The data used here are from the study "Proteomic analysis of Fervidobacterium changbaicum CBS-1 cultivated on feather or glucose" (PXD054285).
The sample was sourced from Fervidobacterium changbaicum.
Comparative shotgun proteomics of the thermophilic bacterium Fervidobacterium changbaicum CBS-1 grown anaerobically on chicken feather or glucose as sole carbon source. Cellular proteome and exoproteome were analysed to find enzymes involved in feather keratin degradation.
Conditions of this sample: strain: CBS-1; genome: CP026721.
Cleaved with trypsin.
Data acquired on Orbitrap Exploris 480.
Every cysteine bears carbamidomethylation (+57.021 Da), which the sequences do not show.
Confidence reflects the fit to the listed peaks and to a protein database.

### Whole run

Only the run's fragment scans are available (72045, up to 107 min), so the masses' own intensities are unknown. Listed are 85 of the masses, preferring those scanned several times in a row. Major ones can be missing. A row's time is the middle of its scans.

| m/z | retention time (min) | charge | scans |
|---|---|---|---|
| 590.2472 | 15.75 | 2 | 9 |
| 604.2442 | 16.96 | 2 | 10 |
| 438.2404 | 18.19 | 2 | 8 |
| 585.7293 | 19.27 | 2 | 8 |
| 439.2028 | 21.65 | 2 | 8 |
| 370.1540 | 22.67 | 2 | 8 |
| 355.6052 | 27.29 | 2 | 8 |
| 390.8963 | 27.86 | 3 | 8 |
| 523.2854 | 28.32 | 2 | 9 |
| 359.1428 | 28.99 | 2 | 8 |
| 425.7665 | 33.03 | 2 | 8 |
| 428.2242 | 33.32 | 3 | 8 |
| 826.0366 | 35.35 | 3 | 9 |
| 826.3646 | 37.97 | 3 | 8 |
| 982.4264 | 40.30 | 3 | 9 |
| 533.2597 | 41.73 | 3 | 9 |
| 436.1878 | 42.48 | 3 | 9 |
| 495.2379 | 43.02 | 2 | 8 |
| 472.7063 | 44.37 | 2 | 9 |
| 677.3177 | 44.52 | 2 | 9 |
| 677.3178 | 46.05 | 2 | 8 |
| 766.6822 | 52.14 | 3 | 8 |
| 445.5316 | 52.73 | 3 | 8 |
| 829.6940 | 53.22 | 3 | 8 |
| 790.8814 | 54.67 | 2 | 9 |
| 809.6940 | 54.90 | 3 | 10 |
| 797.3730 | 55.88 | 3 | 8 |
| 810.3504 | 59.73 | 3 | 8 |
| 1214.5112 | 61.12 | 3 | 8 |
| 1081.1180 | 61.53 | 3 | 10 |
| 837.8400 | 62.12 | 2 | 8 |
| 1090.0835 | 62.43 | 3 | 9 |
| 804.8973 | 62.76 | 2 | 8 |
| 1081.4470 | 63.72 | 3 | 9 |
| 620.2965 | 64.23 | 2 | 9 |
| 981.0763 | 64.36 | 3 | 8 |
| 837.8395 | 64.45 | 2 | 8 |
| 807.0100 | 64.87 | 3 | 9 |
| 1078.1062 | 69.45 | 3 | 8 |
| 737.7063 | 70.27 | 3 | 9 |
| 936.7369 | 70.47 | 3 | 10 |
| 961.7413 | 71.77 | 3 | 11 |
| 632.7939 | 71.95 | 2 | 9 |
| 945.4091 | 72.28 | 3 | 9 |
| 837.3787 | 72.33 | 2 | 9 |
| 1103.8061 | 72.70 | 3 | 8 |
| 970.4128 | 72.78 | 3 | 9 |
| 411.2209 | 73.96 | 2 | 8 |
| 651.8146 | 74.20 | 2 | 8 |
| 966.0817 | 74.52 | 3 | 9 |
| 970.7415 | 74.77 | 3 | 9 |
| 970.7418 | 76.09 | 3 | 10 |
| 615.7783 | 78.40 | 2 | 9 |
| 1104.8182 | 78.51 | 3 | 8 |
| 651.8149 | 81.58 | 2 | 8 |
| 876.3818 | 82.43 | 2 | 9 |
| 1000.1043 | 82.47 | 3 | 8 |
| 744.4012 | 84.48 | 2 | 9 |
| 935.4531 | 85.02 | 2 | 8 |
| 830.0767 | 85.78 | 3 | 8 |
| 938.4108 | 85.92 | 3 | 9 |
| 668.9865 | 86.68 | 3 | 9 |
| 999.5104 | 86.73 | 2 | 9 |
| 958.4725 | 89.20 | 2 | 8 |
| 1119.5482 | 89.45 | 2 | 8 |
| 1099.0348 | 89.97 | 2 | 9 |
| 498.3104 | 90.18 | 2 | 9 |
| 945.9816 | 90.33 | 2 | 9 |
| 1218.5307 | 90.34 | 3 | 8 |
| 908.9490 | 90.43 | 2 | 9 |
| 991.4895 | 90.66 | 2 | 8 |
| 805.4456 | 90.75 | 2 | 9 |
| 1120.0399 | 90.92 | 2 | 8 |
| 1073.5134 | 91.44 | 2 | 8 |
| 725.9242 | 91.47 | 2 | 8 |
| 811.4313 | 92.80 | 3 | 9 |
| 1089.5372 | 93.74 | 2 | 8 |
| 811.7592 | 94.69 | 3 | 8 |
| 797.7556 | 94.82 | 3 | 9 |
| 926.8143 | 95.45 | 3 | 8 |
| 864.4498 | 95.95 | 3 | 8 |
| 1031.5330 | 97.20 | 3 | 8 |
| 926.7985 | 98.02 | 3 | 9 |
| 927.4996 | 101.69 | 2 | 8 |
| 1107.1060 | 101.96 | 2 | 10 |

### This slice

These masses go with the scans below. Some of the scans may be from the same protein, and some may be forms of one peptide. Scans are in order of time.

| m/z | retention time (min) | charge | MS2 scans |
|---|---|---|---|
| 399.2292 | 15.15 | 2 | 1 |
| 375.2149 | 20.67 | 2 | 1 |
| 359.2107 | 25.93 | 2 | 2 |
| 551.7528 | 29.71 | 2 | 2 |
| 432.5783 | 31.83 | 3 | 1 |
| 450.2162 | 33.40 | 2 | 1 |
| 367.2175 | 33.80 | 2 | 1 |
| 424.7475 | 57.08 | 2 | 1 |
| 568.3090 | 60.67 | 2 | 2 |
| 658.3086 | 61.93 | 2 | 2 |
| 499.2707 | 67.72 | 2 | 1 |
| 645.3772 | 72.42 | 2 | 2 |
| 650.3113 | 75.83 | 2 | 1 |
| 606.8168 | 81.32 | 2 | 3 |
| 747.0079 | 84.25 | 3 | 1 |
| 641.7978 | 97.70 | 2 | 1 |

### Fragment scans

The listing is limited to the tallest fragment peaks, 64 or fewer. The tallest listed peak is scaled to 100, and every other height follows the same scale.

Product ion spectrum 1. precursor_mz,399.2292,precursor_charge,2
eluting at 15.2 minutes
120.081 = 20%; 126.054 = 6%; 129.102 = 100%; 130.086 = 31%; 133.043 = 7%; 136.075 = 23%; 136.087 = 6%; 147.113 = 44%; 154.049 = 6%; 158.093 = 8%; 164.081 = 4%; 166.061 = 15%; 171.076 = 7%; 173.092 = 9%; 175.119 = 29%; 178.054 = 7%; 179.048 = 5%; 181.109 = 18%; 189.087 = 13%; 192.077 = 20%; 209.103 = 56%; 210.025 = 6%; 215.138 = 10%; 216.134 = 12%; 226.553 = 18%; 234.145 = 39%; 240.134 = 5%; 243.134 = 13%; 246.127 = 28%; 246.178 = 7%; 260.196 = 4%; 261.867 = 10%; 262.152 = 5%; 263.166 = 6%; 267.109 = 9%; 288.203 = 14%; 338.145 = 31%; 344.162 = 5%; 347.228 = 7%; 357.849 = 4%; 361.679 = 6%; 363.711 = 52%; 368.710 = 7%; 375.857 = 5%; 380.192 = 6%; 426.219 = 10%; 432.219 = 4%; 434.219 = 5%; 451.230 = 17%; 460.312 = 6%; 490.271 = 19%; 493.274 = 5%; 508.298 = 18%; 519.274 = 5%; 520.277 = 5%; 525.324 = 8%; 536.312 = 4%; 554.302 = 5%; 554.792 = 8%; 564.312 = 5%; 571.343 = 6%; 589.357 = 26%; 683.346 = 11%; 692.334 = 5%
Interpretation: AHELISK
P(correct): 99%
Lower-ranked matches: none found
Protein: Peptidase M3 (CBS1_05135, A0AAE5XBJ8)
Annotation: y1-H2O+ = 129.102, y1-NH3+ = 130.086, y1+ = 147.113, a2+ = 181.109, b2+ = 209.103, y2-H2O+ = 216.134, y2+ = 234.145, b3+ = 338.145, y3+ = 347.228, y6++ = 363.711, internal HEL = 380.192, b4+ = 451.230, y4+ = 460.312, internal HELI = 493.274, b5+ = 564.312, y5-H2O+ = 571.343, y5+ = 589.357

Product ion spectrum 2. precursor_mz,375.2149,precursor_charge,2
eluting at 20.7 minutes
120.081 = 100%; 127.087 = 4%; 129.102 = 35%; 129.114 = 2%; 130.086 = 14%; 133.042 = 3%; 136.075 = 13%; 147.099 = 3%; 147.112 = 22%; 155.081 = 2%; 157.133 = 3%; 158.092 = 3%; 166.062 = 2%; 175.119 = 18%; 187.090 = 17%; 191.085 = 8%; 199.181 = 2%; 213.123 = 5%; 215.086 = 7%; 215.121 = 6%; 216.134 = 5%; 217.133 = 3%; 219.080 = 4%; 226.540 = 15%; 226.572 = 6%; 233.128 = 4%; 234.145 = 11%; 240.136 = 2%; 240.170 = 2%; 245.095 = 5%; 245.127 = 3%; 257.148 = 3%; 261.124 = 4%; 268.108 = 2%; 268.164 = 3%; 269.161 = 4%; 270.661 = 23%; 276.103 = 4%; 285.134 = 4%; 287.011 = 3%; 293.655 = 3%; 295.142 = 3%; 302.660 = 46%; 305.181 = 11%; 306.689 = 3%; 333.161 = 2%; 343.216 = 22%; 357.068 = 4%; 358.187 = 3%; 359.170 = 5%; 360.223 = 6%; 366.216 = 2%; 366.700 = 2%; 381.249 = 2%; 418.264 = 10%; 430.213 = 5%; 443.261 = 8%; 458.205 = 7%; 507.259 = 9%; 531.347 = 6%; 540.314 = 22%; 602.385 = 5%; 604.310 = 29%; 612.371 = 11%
Interpretation: M[Oxidation]ALIASK
P(correct): 90%
Lower-ranked matches: M[Oxidation]ALLASK, 10%
Protein: Peptidase M3 (CBS1_05135, A0AAE5XBJ8)
Annotation (first sequence): y1-H2O+ = 129.102, y1-NH3+ = 130.086, y1+ = 147.112, b2-CH4SO+ = 155.081, a2+ = 191.085, y2-H2O+ = 216.134, b2+ = 219.080, y2+ = 234.145, b3-CH4SO+ = 268.164, y3+ = 305.181, prec-CH4SO++ = 343.216, prec-NH3++ = 366.700, b4-CH4SO+ = 381.249, y4+ = 418.264, y5+ = 531.347, y6+ = 602.385

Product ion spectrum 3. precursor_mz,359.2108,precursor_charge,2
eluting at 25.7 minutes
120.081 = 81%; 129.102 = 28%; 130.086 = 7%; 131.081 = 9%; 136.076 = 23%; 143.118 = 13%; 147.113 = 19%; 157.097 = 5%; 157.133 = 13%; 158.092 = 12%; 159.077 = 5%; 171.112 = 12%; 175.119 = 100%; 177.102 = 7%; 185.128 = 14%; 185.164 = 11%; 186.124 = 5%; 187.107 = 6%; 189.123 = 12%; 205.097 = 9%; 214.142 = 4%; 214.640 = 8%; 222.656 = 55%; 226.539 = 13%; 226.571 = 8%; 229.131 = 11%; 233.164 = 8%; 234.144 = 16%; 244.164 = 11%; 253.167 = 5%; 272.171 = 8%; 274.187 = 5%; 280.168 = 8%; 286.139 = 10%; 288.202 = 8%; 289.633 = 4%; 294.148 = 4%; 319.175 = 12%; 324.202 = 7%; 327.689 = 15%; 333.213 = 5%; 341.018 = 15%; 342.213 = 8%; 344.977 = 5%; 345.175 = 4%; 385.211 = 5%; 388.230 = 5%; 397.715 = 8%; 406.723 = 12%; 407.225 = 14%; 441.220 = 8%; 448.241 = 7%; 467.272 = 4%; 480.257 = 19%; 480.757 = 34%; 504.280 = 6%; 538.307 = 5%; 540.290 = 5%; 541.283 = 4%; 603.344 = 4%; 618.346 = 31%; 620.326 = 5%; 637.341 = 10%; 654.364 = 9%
Interpretation: VGIDVSK
P(correct): 90%
Lower-ranked matches: none found
Protein: Peptidase M3 (CBS1_05135, A0AAE5XBJ8)
Annotation: a2+ = 129.102, y1-NH3+ = 130.086, y1+ = 147.113, b2+ = 157.097, y2+ = 234.144, y3+ = 333.213, b4+ = 385.211, y4+ = 448.241, y6+ = 618.346

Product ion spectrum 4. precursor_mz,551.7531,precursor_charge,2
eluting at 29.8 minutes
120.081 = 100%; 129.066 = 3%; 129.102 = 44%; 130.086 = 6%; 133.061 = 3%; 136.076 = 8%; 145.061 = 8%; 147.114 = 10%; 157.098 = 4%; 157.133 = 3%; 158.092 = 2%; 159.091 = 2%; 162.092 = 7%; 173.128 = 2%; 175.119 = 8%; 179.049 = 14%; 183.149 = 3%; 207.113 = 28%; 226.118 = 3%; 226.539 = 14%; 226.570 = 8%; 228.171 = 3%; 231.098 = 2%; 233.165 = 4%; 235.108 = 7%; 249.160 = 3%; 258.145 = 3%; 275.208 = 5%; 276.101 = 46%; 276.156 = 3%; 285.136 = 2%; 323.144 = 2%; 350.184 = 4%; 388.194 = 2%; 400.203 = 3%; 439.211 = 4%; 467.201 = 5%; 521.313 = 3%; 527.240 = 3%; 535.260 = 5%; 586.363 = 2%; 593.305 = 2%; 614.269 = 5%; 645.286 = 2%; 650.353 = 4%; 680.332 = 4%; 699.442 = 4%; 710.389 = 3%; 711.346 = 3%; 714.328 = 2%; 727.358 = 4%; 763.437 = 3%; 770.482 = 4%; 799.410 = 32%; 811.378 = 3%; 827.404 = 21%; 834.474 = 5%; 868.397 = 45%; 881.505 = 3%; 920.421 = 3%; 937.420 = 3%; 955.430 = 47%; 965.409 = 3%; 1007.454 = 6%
Interpretation: no peptide assigned

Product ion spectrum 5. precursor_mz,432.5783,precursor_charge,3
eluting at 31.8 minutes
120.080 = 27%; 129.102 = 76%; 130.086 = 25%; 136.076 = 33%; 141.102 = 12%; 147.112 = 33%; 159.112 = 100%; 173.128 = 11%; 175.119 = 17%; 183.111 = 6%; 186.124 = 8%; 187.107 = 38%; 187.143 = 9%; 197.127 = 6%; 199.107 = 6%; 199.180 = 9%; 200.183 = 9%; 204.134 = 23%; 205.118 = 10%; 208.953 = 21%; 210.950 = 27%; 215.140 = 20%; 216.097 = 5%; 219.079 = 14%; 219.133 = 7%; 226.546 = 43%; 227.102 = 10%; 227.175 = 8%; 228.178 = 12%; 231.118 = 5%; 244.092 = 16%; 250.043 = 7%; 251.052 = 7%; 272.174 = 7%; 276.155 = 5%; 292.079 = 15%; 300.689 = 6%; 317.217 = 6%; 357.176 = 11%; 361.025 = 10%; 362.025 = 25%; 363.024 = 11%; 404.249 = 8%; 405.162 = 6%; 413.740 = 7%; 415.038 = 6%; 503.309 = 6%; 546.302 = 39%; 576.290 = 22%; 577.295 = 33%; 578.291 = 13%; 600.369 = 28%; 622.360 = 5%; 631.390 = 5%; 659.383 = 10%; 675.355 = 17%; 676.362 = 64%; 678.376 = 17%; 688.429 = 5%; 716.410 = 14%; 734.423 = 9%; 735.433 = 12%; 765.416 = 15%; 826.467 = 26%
Interpretation: INELPEPVKEK
P(correct): 90%
Lower-ranked matches: none found
Protein: Isoprenyl transferase (uppS, A0ABX5QT65)
Annotation: y1-H2O+ = 129.102, y1-NH3+ = 130.086, y1+ = 147.112, y2+ = 276.155, y5++ = 300.689, b3+ = 357.176, y3+ = 404.249, y7++ = 413.740, y5+ = 600.369, y7+ = 826.467

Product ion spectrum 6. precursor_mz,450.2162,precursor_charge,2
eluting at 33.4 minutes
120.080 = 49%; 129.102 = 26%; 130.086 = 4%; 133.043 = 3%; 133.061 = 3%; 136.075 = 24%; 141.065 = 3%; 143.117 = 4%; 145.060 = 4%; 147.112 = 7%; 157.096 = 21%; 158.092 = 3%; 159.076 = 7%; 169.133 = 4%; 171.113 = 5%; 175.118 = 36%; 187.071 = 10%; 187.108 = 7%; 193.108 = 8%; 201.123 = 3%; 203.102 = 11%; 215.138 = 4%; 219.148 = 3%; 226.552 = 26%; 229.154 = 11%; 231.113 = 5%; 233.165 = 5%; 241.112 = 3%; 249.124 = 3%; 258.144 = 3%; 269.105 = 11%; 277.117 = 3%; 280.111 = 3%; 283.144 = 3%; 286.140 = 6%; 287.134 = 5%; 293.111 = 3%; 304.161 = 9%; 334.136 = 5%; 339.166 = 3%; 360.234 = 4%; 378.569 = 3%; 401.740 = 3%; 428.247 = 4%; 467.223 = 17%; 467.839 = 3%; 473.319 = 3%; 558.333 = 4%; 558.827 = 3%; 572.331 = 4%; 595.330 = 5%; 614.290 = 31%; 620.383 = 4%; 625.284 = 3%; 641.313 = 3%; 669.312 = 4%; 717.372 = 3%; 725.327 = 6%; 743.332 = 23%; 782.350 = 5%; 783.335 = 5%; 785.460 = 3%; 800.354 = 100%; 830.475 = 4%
Interpretation: VGEFYER
P(correct): 99%
Lower-ranked matches: none found
Protein: Isoprenyl transferase (uppS, A0ABX5QT65)
Annotation: imm F = 120.080, a2+ = 129.102, imm Y = 136.075, b2+ = 157.096, y1-NH3+ = 158.092, internal GE-CO = 159.076, y1+ = 175.118, internal GE = 187.071, internal EF-CO = 249.124, a3+ = 258.144, internal EF = 277.117, b3+ = 286.140, y2-NH3+ = 287.134, internal YE = 293.111, y2+ = 304.161, internal GEF = 334.136, y3+ = 467.223, y4+ = 614.290, y5+ = 743.332, y6-H2O+ = 782.350, y6-NH3+ = 783.335, y6+ = 800.354

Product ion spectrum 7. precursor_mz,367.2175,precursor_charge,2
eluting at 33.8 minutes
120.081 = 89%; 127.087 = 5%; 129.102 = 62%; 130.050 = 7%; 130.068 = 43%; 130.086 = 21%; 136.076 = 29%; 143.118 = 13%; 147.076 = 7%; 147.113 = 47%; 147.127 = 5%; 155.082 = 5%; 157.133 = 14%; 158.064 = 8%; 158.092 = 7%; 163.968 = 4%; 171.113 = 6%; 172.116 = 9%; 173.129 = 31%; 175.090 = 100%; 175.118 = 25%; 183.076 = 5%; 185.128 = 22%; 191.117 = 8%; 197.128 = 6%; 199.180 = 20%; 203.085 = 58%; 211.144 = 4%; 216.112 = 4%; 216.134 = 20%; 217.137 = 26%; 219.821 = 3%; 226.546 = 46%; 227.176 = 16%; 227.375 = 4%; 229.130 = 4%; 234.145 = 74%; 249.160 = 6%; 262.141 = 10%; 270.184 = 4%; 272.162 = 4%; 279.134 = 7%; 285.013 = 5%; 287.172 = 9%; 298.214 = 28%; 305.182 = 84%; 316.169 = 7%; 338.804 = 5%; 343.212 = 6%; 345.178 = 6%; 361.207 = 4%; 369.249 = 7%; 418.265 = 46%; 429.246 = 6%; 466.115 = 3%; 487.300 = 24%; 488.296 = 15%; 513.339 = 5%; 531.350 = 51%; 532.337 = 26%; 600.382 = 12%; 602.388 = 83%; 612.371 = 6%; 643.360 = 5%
Compared with scan 2, the neutral mass is about 15.99 Da lighter. Recurring here: scan 2's y1+, y2+, y3+, y4+, y5+ and y6+. Shifted by that mass: that scan's b2+ to 203.085.
Interpretation: MALIASK
P(correct): 90%
Lower-ranked matches: MALLASK, 10%
Protein: Peptidase M3 (CBS1_05135, A0AAE5XBJ8)
Annotation (first sequence): y1-H2O+ = 129.102, y1-NH3+ = 130.086, y1+ = 147.113, internal AL-CO = 157.133, a2+ = 175.090, internal AL = 185.128, internal LI-CO = 199.180, b2+ = 203.085, y2-H2O+ = 216.134, internal LI = 227.176, y2+ = 234.145, internal IAS = 272.162, y3-H2O+ = 287.172, internal ALI = 298.214, y3+ = 305.182, b3+ = 316.169, internal ALIA = 369.249, y4+ = 418.265, y5-H2O+ = 513.339, y5+ = 531.350, y6+ = 602.388

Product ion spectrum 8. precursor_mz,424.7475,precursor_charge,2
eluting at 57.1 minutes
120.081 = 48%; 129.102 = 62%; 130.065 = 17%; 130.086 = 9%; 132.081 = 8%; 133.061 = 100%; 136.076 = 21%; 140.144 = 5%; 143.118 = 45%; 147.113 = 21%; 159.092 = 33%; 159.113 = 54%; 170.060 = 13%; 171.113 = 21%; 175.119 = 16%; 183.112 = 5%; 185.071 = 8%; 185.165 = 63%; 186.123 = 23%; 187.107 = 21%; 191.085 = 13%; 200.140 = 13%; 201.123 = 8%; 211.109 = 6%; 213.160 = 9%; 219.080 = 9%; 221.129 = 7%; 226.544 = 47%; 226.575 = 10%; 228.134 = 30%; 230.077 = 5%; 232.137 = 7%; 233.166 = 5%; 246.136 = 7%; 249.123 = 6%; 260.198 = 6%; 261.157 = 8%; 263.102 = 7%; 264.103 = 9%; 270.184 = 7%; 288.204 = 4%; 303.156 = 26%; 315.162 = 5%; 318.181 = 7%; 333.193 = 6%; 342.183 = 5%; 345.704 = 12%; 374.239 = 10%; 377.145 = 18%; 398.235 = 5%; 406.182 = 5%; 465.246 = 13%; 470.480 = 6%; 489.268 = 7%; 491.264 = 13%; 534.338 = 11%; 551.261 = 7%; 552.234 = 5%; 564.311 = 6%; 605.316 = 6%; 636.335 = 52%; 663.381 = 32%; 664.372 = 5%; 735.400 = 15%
Interpretation: LVFDNLK
P(correct): 95%
Lower-ranked matches: none found
Protein: Peptidase M3 (CBS1_05135, A0AAE5XBJ8)
Annotation: imm F = 120.081, y1-H2O+ = 129.102, y1-NH3+ = 130.086, y1+ = 147.113, a2+ = 185.165, b2+ = 213.160, y2+ = 260.198, y3+ = 374.239, internal FDN = 377.145, y4+ = 489.268, y5+ = 636.335, y6+ = 735.400

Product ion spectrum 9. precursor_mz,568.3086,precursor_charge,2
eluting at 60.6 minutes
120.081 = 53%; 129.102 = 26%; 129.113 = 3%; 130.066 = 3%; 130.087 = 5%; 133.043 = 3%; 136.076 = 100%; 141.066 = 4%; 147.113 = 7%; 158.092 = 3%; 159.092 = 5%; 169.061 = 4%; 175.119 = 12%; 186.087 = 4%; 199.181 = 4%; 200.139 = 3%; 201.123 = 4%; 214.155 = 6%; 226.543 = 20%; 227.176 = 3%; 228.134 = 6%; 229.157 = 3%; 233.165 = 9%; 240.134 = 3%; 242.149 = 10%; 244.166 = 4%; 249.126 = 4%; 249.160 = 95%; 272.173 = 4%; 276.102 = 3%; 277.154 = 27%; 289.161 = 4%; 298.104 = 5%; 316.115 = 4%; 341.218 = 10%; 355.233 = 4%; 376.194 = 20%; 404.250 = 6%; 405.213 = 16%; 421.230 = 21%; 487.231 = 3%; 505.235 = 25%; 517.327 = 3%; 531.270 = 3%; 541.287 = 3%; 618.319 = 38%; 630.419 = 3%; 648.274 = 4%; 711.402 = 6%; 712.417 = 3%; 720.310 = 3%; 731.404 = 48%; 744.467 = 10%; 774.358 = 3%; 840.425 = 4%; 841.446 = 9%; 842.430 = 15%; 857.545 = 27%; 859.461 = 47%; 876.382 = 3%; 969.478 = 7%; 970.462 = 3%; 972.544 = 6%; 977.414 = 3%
Interpretation: YLQLLESGGR
P(correct): 99%
Lower-ranked matches: none found
Protein: Peptidase M3 (CBS1_05135, A0AAE5XBJ8)
Annotation: imm R = 129.113, imm Y = 136.076, y1-NH3+ = 158.092, y1+ = 175.119, internal LL-CO = 199.181, internal LQ-CO = 214.155, internal LL = 227.176, internal LQ = 242.149, a2+ = 249.160, b2+ = 277.154, y3+ = 289.161, internal LQL = 355.233, y4+ = 376.194, b3+ = 405.213, y8-H2O++ = 421.230, y5+ = 505.235, y6+ = 618.319, y7+ = 731.404, y8-H2O+ = 841.446, y8-NH3+ = 842.430, y8+ = 859.461, y9+ = 972.544

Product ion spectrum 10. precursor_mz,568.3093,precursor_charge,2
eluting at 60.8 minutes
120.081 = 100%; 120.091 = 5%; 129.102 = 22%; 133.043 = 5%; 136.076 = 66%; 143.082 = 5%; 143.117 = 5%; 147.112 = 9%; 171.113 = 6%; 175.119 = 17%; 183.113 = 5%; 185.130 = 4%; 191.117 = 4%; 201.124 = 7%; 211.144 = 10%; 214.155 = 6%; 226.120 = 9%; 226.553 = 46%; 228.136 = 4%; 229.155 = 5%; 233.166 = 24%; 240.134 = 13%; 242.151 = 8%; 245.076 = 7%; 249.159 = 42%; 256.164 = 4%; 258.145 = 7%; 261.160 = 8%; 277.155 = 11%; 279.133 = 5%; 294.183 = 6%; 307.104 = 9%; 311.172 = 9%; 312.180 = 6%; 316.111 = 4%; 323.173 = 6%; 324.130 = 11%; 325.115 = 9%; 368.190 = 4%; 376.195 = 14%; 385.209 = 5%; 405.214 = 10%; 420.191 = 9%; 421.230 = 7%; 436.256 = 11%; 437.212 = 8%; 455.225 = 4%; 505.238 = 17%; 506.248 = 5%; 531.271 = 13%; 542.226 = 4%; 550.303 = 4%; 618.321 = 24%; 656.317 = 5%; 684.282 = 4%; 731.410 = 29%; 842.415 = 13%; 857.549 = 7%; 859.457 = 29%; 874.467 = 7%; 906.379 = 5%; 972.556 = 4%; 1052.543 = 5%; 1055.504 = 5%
Same precursor as scan 9 and at about the same time. The peaks in common include that scan's b3+, y1+, y4+, y5+, y6+, y7+, y8+ and y9+.
Interpretation: YLQLLESGGR
P(correct): 99%
Lower-ranked matches: none found
Protein: Peptidase M3 (CBS1_05135, A0AAE5XBJ8)
Annotation: imm Y = 136.076, y1+ = 175.119, a2+ = 249.159, b2+ = 277.155, y4+ = 376.195, b3+ = 405.214, y8-H2O++ = 421.230, y5+ = 505.238, y6+ = 618.321, y7+ = 731.410, y8+ = 859.457, y9+ = 972.556

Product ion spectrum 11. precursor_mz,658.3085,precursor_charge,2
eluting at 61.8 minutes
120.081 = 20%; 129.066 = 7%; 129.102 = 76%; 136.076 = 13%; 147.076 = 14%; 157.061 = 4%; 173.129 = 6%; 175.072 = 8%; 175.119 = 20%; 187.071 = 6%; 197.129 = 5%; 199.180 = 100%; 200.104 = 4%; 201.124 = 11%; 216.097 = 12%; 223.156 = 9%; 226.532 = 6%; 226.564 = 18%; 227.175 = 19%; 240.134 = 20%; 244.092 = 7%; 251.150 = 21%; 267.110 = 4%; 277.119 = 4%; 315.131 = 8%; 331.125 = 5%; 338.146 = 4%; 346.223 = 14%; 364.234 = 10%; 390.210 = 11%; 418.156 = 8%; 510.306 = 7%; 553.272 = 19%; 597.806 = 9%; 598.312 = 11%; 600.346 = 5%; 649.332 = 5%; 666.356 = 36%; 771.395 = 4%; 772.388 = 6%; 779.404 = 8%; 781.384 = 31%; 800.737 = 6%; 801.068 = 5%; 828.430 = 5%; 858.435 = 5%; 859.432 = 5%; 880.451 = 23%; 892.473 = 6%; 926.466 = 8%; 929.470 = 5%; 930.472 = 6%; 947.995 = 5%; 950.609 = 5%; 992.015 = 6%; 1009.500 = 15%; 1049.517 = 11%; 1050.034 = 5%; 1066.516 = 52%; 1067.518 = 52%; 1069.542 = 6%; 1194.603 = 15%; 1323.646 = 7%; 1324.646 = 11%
Interpretation: QNM[Oxidation]FTNFEIR
P(correct): 90%
Lower-ranked matches: none found
Protein: Peptidase M3 (CBS1_05135, A0AAE5XBJ8)
Annotation: imm F = 120.081, y1+ = 175.119, y6++ = 390.210, y6+ = 779.404, y7+ = 926.466

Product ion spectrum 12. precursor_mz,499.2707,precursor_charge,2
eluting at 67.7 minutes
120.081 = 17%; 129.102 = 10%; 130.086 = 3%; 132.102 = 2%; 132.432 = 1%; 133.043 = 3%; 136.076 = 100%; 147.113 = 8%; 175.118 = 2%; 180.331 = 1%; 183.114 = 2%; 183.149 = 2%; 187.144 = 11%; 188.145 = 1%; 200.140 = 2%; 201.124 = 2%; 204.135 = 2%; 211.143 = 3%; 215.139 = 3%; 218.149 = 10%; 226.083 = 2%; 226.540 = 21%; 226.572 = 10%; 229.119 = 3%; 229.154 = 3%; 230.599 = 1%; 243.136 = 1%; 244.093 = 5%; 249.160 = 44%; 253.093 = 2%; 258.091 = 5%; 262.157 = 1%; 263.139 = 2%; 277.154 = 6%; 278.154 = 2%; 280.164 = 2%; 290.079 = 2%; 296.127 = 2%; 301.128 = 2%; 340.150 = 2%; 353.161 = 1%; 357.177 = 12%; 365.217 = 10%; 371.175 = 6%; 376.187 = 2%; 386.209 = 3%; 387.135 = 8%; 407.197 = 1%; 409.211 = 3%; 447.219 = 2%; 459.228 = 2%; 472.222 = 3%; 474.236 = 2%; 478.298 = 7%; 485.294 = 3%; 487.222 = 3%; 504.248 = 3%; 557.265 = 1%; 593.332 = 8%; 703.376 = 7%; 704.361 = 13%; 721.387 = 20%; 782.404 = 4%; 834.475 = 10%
Interpretation: YLQDLFAK
P(correct): 99%
Lower-ranked matches: none found
Protein: Glutaredoxin (CBS1_03440, A0ABX5QR89)
Annotation: imm F = 120.081, y1-H2O+ = 129.102, y1-NH3+ = 130.086, imm Y = 136.076, y1+ = 147.113, y2-H2O+ = 200.140, y2-NH3+ = 201.124, y2+ = 218.149, internal DL = 229.119, internal QD = 244.093, a2+ = 249.160, b2+ = 277.154, internal LQD = 357.177, y3+ = 365.217, internal DLF = 376.187, y4+ = 478.298, internal QDLF = 504.248, y5+ = 593.332, y6-H2O+ = 703.376, y6-NH3+ = 704.361, y6+ = 721.387, y7+ = 834.475

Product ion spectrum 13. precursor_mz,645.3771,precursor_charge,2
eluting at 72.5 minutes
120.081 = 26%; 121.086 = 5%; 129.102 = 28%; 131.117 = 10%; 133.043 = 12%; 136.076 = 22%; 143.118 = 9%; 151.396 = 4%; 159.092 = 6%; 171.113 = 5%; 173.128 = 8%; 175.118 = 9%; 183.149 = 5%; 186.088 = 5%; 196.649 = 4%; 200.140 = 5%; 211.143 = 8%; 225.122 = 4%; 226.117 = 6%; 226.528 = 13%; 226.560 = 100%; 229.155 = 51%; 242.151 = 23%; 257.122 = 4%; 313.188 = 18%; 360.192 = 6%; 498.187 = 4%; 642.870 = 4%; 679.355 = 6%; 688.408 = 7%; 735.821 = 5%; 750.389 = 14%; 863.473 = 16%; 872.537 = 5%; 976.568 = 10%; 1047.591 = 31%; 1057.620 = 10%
Interpretation: IQAILALNYGGR at M+1
P(correct): 99%
Lower-ranked matches: none found
Protein: Isoprenyl transferase (uppS, A0ABX5QT65)
Annotation: imm Y = 136.076, y1+ = 175.118, b2-NH3+ = 225.122, b2+ = 242.151, b3+ = 313.188, y6+ = 679.355, y7+ = 750.389, y8+ = 863.473, y9+ = 976.568, y10+ = 1047.591, b10+ = 1057.620

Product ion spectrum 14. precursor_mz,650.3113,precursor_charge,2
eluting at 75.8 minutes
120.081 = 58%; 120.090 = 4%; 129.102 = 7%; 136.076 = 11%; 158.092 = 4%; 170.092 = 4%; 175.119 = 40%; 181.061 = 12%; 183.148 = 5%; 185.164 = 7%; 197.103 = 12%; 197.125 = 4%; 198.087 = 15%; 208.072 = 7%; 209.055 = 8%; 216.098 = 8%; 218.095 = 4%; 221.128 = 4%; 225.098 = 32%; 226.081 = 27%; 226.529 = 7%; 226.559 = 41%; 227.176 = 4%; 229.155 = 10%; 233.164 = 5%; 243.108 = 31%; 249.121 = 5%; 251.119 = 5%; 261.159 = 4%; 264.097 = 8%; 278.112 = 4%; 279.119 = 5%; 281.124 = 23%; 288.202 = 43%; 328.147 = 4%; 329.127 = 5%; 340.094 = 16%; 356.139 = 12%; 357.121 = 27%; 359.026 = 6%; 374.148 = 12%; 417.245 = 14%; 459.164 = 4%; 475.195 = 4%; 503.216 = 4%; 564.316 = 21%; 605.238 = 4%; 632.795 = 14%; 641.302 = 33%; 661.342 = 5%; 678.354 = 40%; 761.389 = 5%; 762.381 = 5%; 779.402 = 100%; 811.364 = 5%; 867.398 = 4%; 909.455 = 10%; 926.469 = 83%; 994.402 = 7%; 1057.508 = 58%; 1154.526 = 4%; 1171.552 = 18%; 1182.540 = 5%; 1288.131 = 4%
Against scan 11, this peptide measures about 15.99 Da lighter. The peaks in common include that scan's y1+, y6+ and y7+.
Interpretation: QNMFTNFEIR
P(correct): 99%
Lower-ranked matches: none found
Protein: Peptidase M3 (CBS1_05135, A0AAE5XBJ8)
Annotation: imm F = 120.081, y1-NH3+ = 158.092, y1+ = 175.119, internal TN-H2O = 198.087, internal TN = 216.098, internal FT-CO = 221.128, b2-H2O+ = 225.098, b2-NH3+ = 226.081, b2+ = 243.108, internal FT = 249.121, y2+ = 288.202, b3-H2O+ = 356.139, b3-NH3+ = 357.121, b3+ = 374.148, y3+ = 417.245, y4+ = 564.316, b5-NH3+ = 605.238, prec-H2O++ = 641.302, y5+ = 678.354, y6-H2O+ = 761.389, y6-NH3+ = 762.381, y6+ = 779.402, y7+ = 926.469, b8-H2O+ = 994.402, y8+ = 1057.508, y9-NH3+ = 1154.526, y9+ = 1171.552

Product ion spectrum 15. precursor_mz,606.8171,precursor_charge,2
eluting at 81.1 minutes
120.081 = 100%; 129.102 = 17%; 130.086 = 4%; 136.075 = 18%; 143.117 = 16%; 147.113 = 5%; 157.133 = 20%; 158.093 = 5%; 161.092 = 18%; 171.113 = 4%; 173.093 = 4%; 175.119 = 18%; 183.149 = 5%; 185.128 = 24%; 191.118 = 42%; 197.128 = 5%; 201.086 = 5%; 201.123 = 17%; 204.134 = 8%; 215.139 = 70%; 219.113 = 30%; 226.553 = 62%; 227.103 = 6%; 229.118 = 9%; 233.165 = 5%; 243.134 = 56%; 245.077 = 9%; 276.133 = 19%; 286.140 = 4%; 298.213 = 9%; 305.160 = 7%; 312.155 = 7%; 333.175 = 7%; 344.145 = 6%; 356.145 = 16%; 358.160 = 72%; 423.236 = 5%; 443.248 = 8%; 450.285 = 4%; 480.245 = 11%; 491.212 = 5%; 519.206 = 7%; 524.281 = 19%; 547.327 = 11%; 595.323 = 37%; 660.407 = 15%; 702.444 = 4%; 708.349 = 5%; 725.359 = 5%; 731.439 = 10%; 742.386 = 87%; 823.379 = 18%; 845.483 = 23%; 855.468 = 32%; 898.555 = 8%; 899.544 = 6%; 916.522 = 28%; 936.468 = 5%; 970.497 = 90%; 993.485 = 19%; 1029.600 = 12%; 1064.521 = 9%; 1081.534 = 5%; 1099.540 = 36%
Interpretation: IEDIFATTFR
P(correct): 99%
Lower-ranked matches: none found
Protein: Peptidase M3 (CBS1_05135, A0AAE5XBJ8)
Annotation: imm F = 120.081, y1-NH3+ = 158.093, internal AT = 173.093, y1+ = 175.119, internal FA-CO = 191.118, internal DI-CO = 201.123, a2+ = 215.139, internal FA = 219.113, internal DI = 229.118, b2+ = 243.134, internal ED = 245.077, y2-NH3+ = 305.160, b3+ = 358.160, y3+ = 423.236, y4+ = 524.281, y5+ = 595.323, y6-NH3+ = 725.359, y6+ = 742.386, y7+ = 855.468, y8+ = 970.497, y9-H2O+ = 1081.534, y9+ = 1099.540

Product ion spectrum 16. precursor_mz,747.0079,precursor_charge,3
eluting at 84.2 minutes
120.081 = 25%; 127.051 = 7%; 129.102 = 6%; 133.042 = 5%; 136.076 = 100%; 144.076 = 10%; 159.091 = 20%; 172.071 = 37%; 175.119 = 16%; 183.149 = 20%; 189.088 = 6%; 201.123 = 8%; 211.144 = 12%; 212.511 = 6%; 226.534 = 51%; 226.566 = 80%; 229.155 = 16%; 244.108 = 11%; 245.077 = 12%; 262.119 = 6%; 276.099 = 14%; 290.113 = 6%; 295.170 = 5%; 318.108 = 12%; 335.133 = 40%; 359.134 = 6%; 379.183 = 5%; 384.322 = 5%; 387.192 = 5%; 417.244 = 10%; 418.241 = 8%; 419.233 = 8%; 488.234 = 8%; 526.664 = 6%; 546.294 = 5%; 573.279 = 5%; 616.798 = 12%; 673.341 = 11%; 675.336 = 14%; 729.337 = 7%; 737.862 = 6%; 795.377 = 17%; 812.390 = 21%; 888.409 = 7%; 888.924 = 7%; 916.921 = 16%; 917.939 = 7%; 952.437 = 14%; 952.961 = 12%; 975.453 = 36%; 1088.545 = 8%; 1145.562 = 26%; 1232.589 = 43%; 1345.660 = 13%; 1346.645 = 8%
Interpretation: NGYAGWDELSGIYHEELER at M+1
P(correct): 99%
Lower-ranked matches: none found
Protein: Peptidase M3 (CBS1_05135, A0AAE5XBJ8)
Annotation: imm Y = 136.076, a2+ = 144.076, imm W = 159.091, b2+ = 172.071, y1+ = 175.119, internal LS = 201.123, internal GW = 244.108, internal DE = 245.077, b3-NH3+ = 318.108, b3+ = 335.133, internal GWD = 359.134, y3+ = 417.244, y7++ = 488.234, y4+ = 546.294, y9++ = 573.279, y10++ = 616.798, y11++ = 673.341, y5+ = 675.336, y12-NH3++ = 729.337, y12++ = 737.862, y13++ = 795.377, y6+ = 812.390, y14++ = 888.409, y15++ = 916.921, y16++ = 952.437, y7+ = 975.453, y8+ = 1088.545, y9+ = 1145.562, y10+ = 1232.589, y11+ = 1345.660

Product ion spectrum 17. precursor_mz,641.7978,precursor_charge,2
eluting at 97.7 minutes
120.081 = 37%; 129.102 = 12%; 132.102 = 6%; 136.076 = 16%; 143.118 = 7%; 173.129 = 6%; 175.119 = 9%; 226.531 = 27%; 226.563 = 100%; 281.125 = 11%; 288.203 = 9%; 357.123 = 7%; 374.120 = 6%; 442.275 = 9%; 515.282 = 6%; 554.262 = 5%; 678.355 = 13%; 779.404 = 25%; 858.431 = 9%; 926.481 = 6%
Compared with scan 14, this peptide measures about 17.03 Da lighter. Shared peaks include scan 14's y1+, y2+, y5+, y6+ and y7+. Moved by the same mass: scan 14's b3+ to 357.123.
Interpretation: [Gln->pyro-Glu]-QNMFTNFEIR
P(correct): 99%
Lower-ranked matches: none found
Protein: Peptidase M3 (CBS1_05135, A0AAE5XBJ8)
Annotation: imm F = 120.081, y1+ = 175.119, y2+ = 288.203, b3+ = 357.123, y5+ = 678.355, y6+ = 779.404, y7+ = 926.481

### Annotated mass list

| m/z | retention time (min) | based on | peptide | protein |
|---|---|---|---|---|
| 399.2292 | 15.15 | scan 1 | AHELISK | Peptidase M3 (A0AAE5XBJ8) |
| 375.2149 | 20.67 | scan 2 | M[Oxidation]ALIASK | Peptidase M3 (A0AAE5XBJ8) |
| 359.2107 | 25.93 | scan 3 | VGIDVSK | Peptidase M3 (A0AAE5XBJ8) |
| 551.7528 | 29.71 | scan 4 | no label | - |
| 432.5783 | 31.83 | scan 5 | INELPEPVKEK | uppS |
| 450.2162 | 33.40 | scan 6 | VGEFYER | uppS |
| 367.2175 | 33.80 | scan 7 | MALIASK | Peptidase M3 (A0AAE5XBJ8) |
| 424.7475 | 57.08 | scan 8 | LVFDNLK | Peptidase M3 (A0AAE5XBJ8) |
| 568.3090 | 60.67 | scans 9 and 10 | YLQLLESGGR | Peptidase M3 (A0AAE5XBJ8) |
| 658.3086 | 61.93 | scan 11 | QNM[Oxidation]FTNFEIR | Peptidase M3 (A0AAE5XBJ8) |
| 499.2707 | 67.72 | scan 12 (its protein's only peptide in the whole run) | YLQDLFAK | Glutaredoxin (A0ABX5QR89) (rests on one peptide) |
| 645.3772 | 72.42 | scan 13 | IQAILALNYGGR at M+1 | uppS |
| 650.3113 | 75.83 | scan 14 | QNMFTNFEIR | Peptidase M3 (A0AAE5XBJ8) |
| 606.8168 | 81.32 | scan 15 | IEDIFATTFR | Peptidase M3 (A0AAE5XBJ8) |
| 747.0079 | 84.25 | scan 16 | NGYAGWDELSGIYHEELER at M+1 | Peptidase M3 (A0AAE5XBJ8) |
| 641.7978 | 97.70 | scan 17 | [Gln->pyro-Glu]-QNMFTNFEIR | Peptidase M3 (A0AAE5XBJ8) |

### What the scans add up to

- Scans 1, 2, 3, 7, 8, 9, 10, 11, 14, 15, 16 and 17: 8 peptides of Peptidase M3 (CBS1_05135, A0AAE5XBJ8). These scans cover residues 405-411, 420-472, 529-538 and 548-554 of its 579 residues.
- Scans 5, 6 and 13: 3 peptides of Isoprenyl transferase (uppS, A0ABX5QT65). These scans cover residues 87-93, 107-117 and 131-142 of its 238 residues.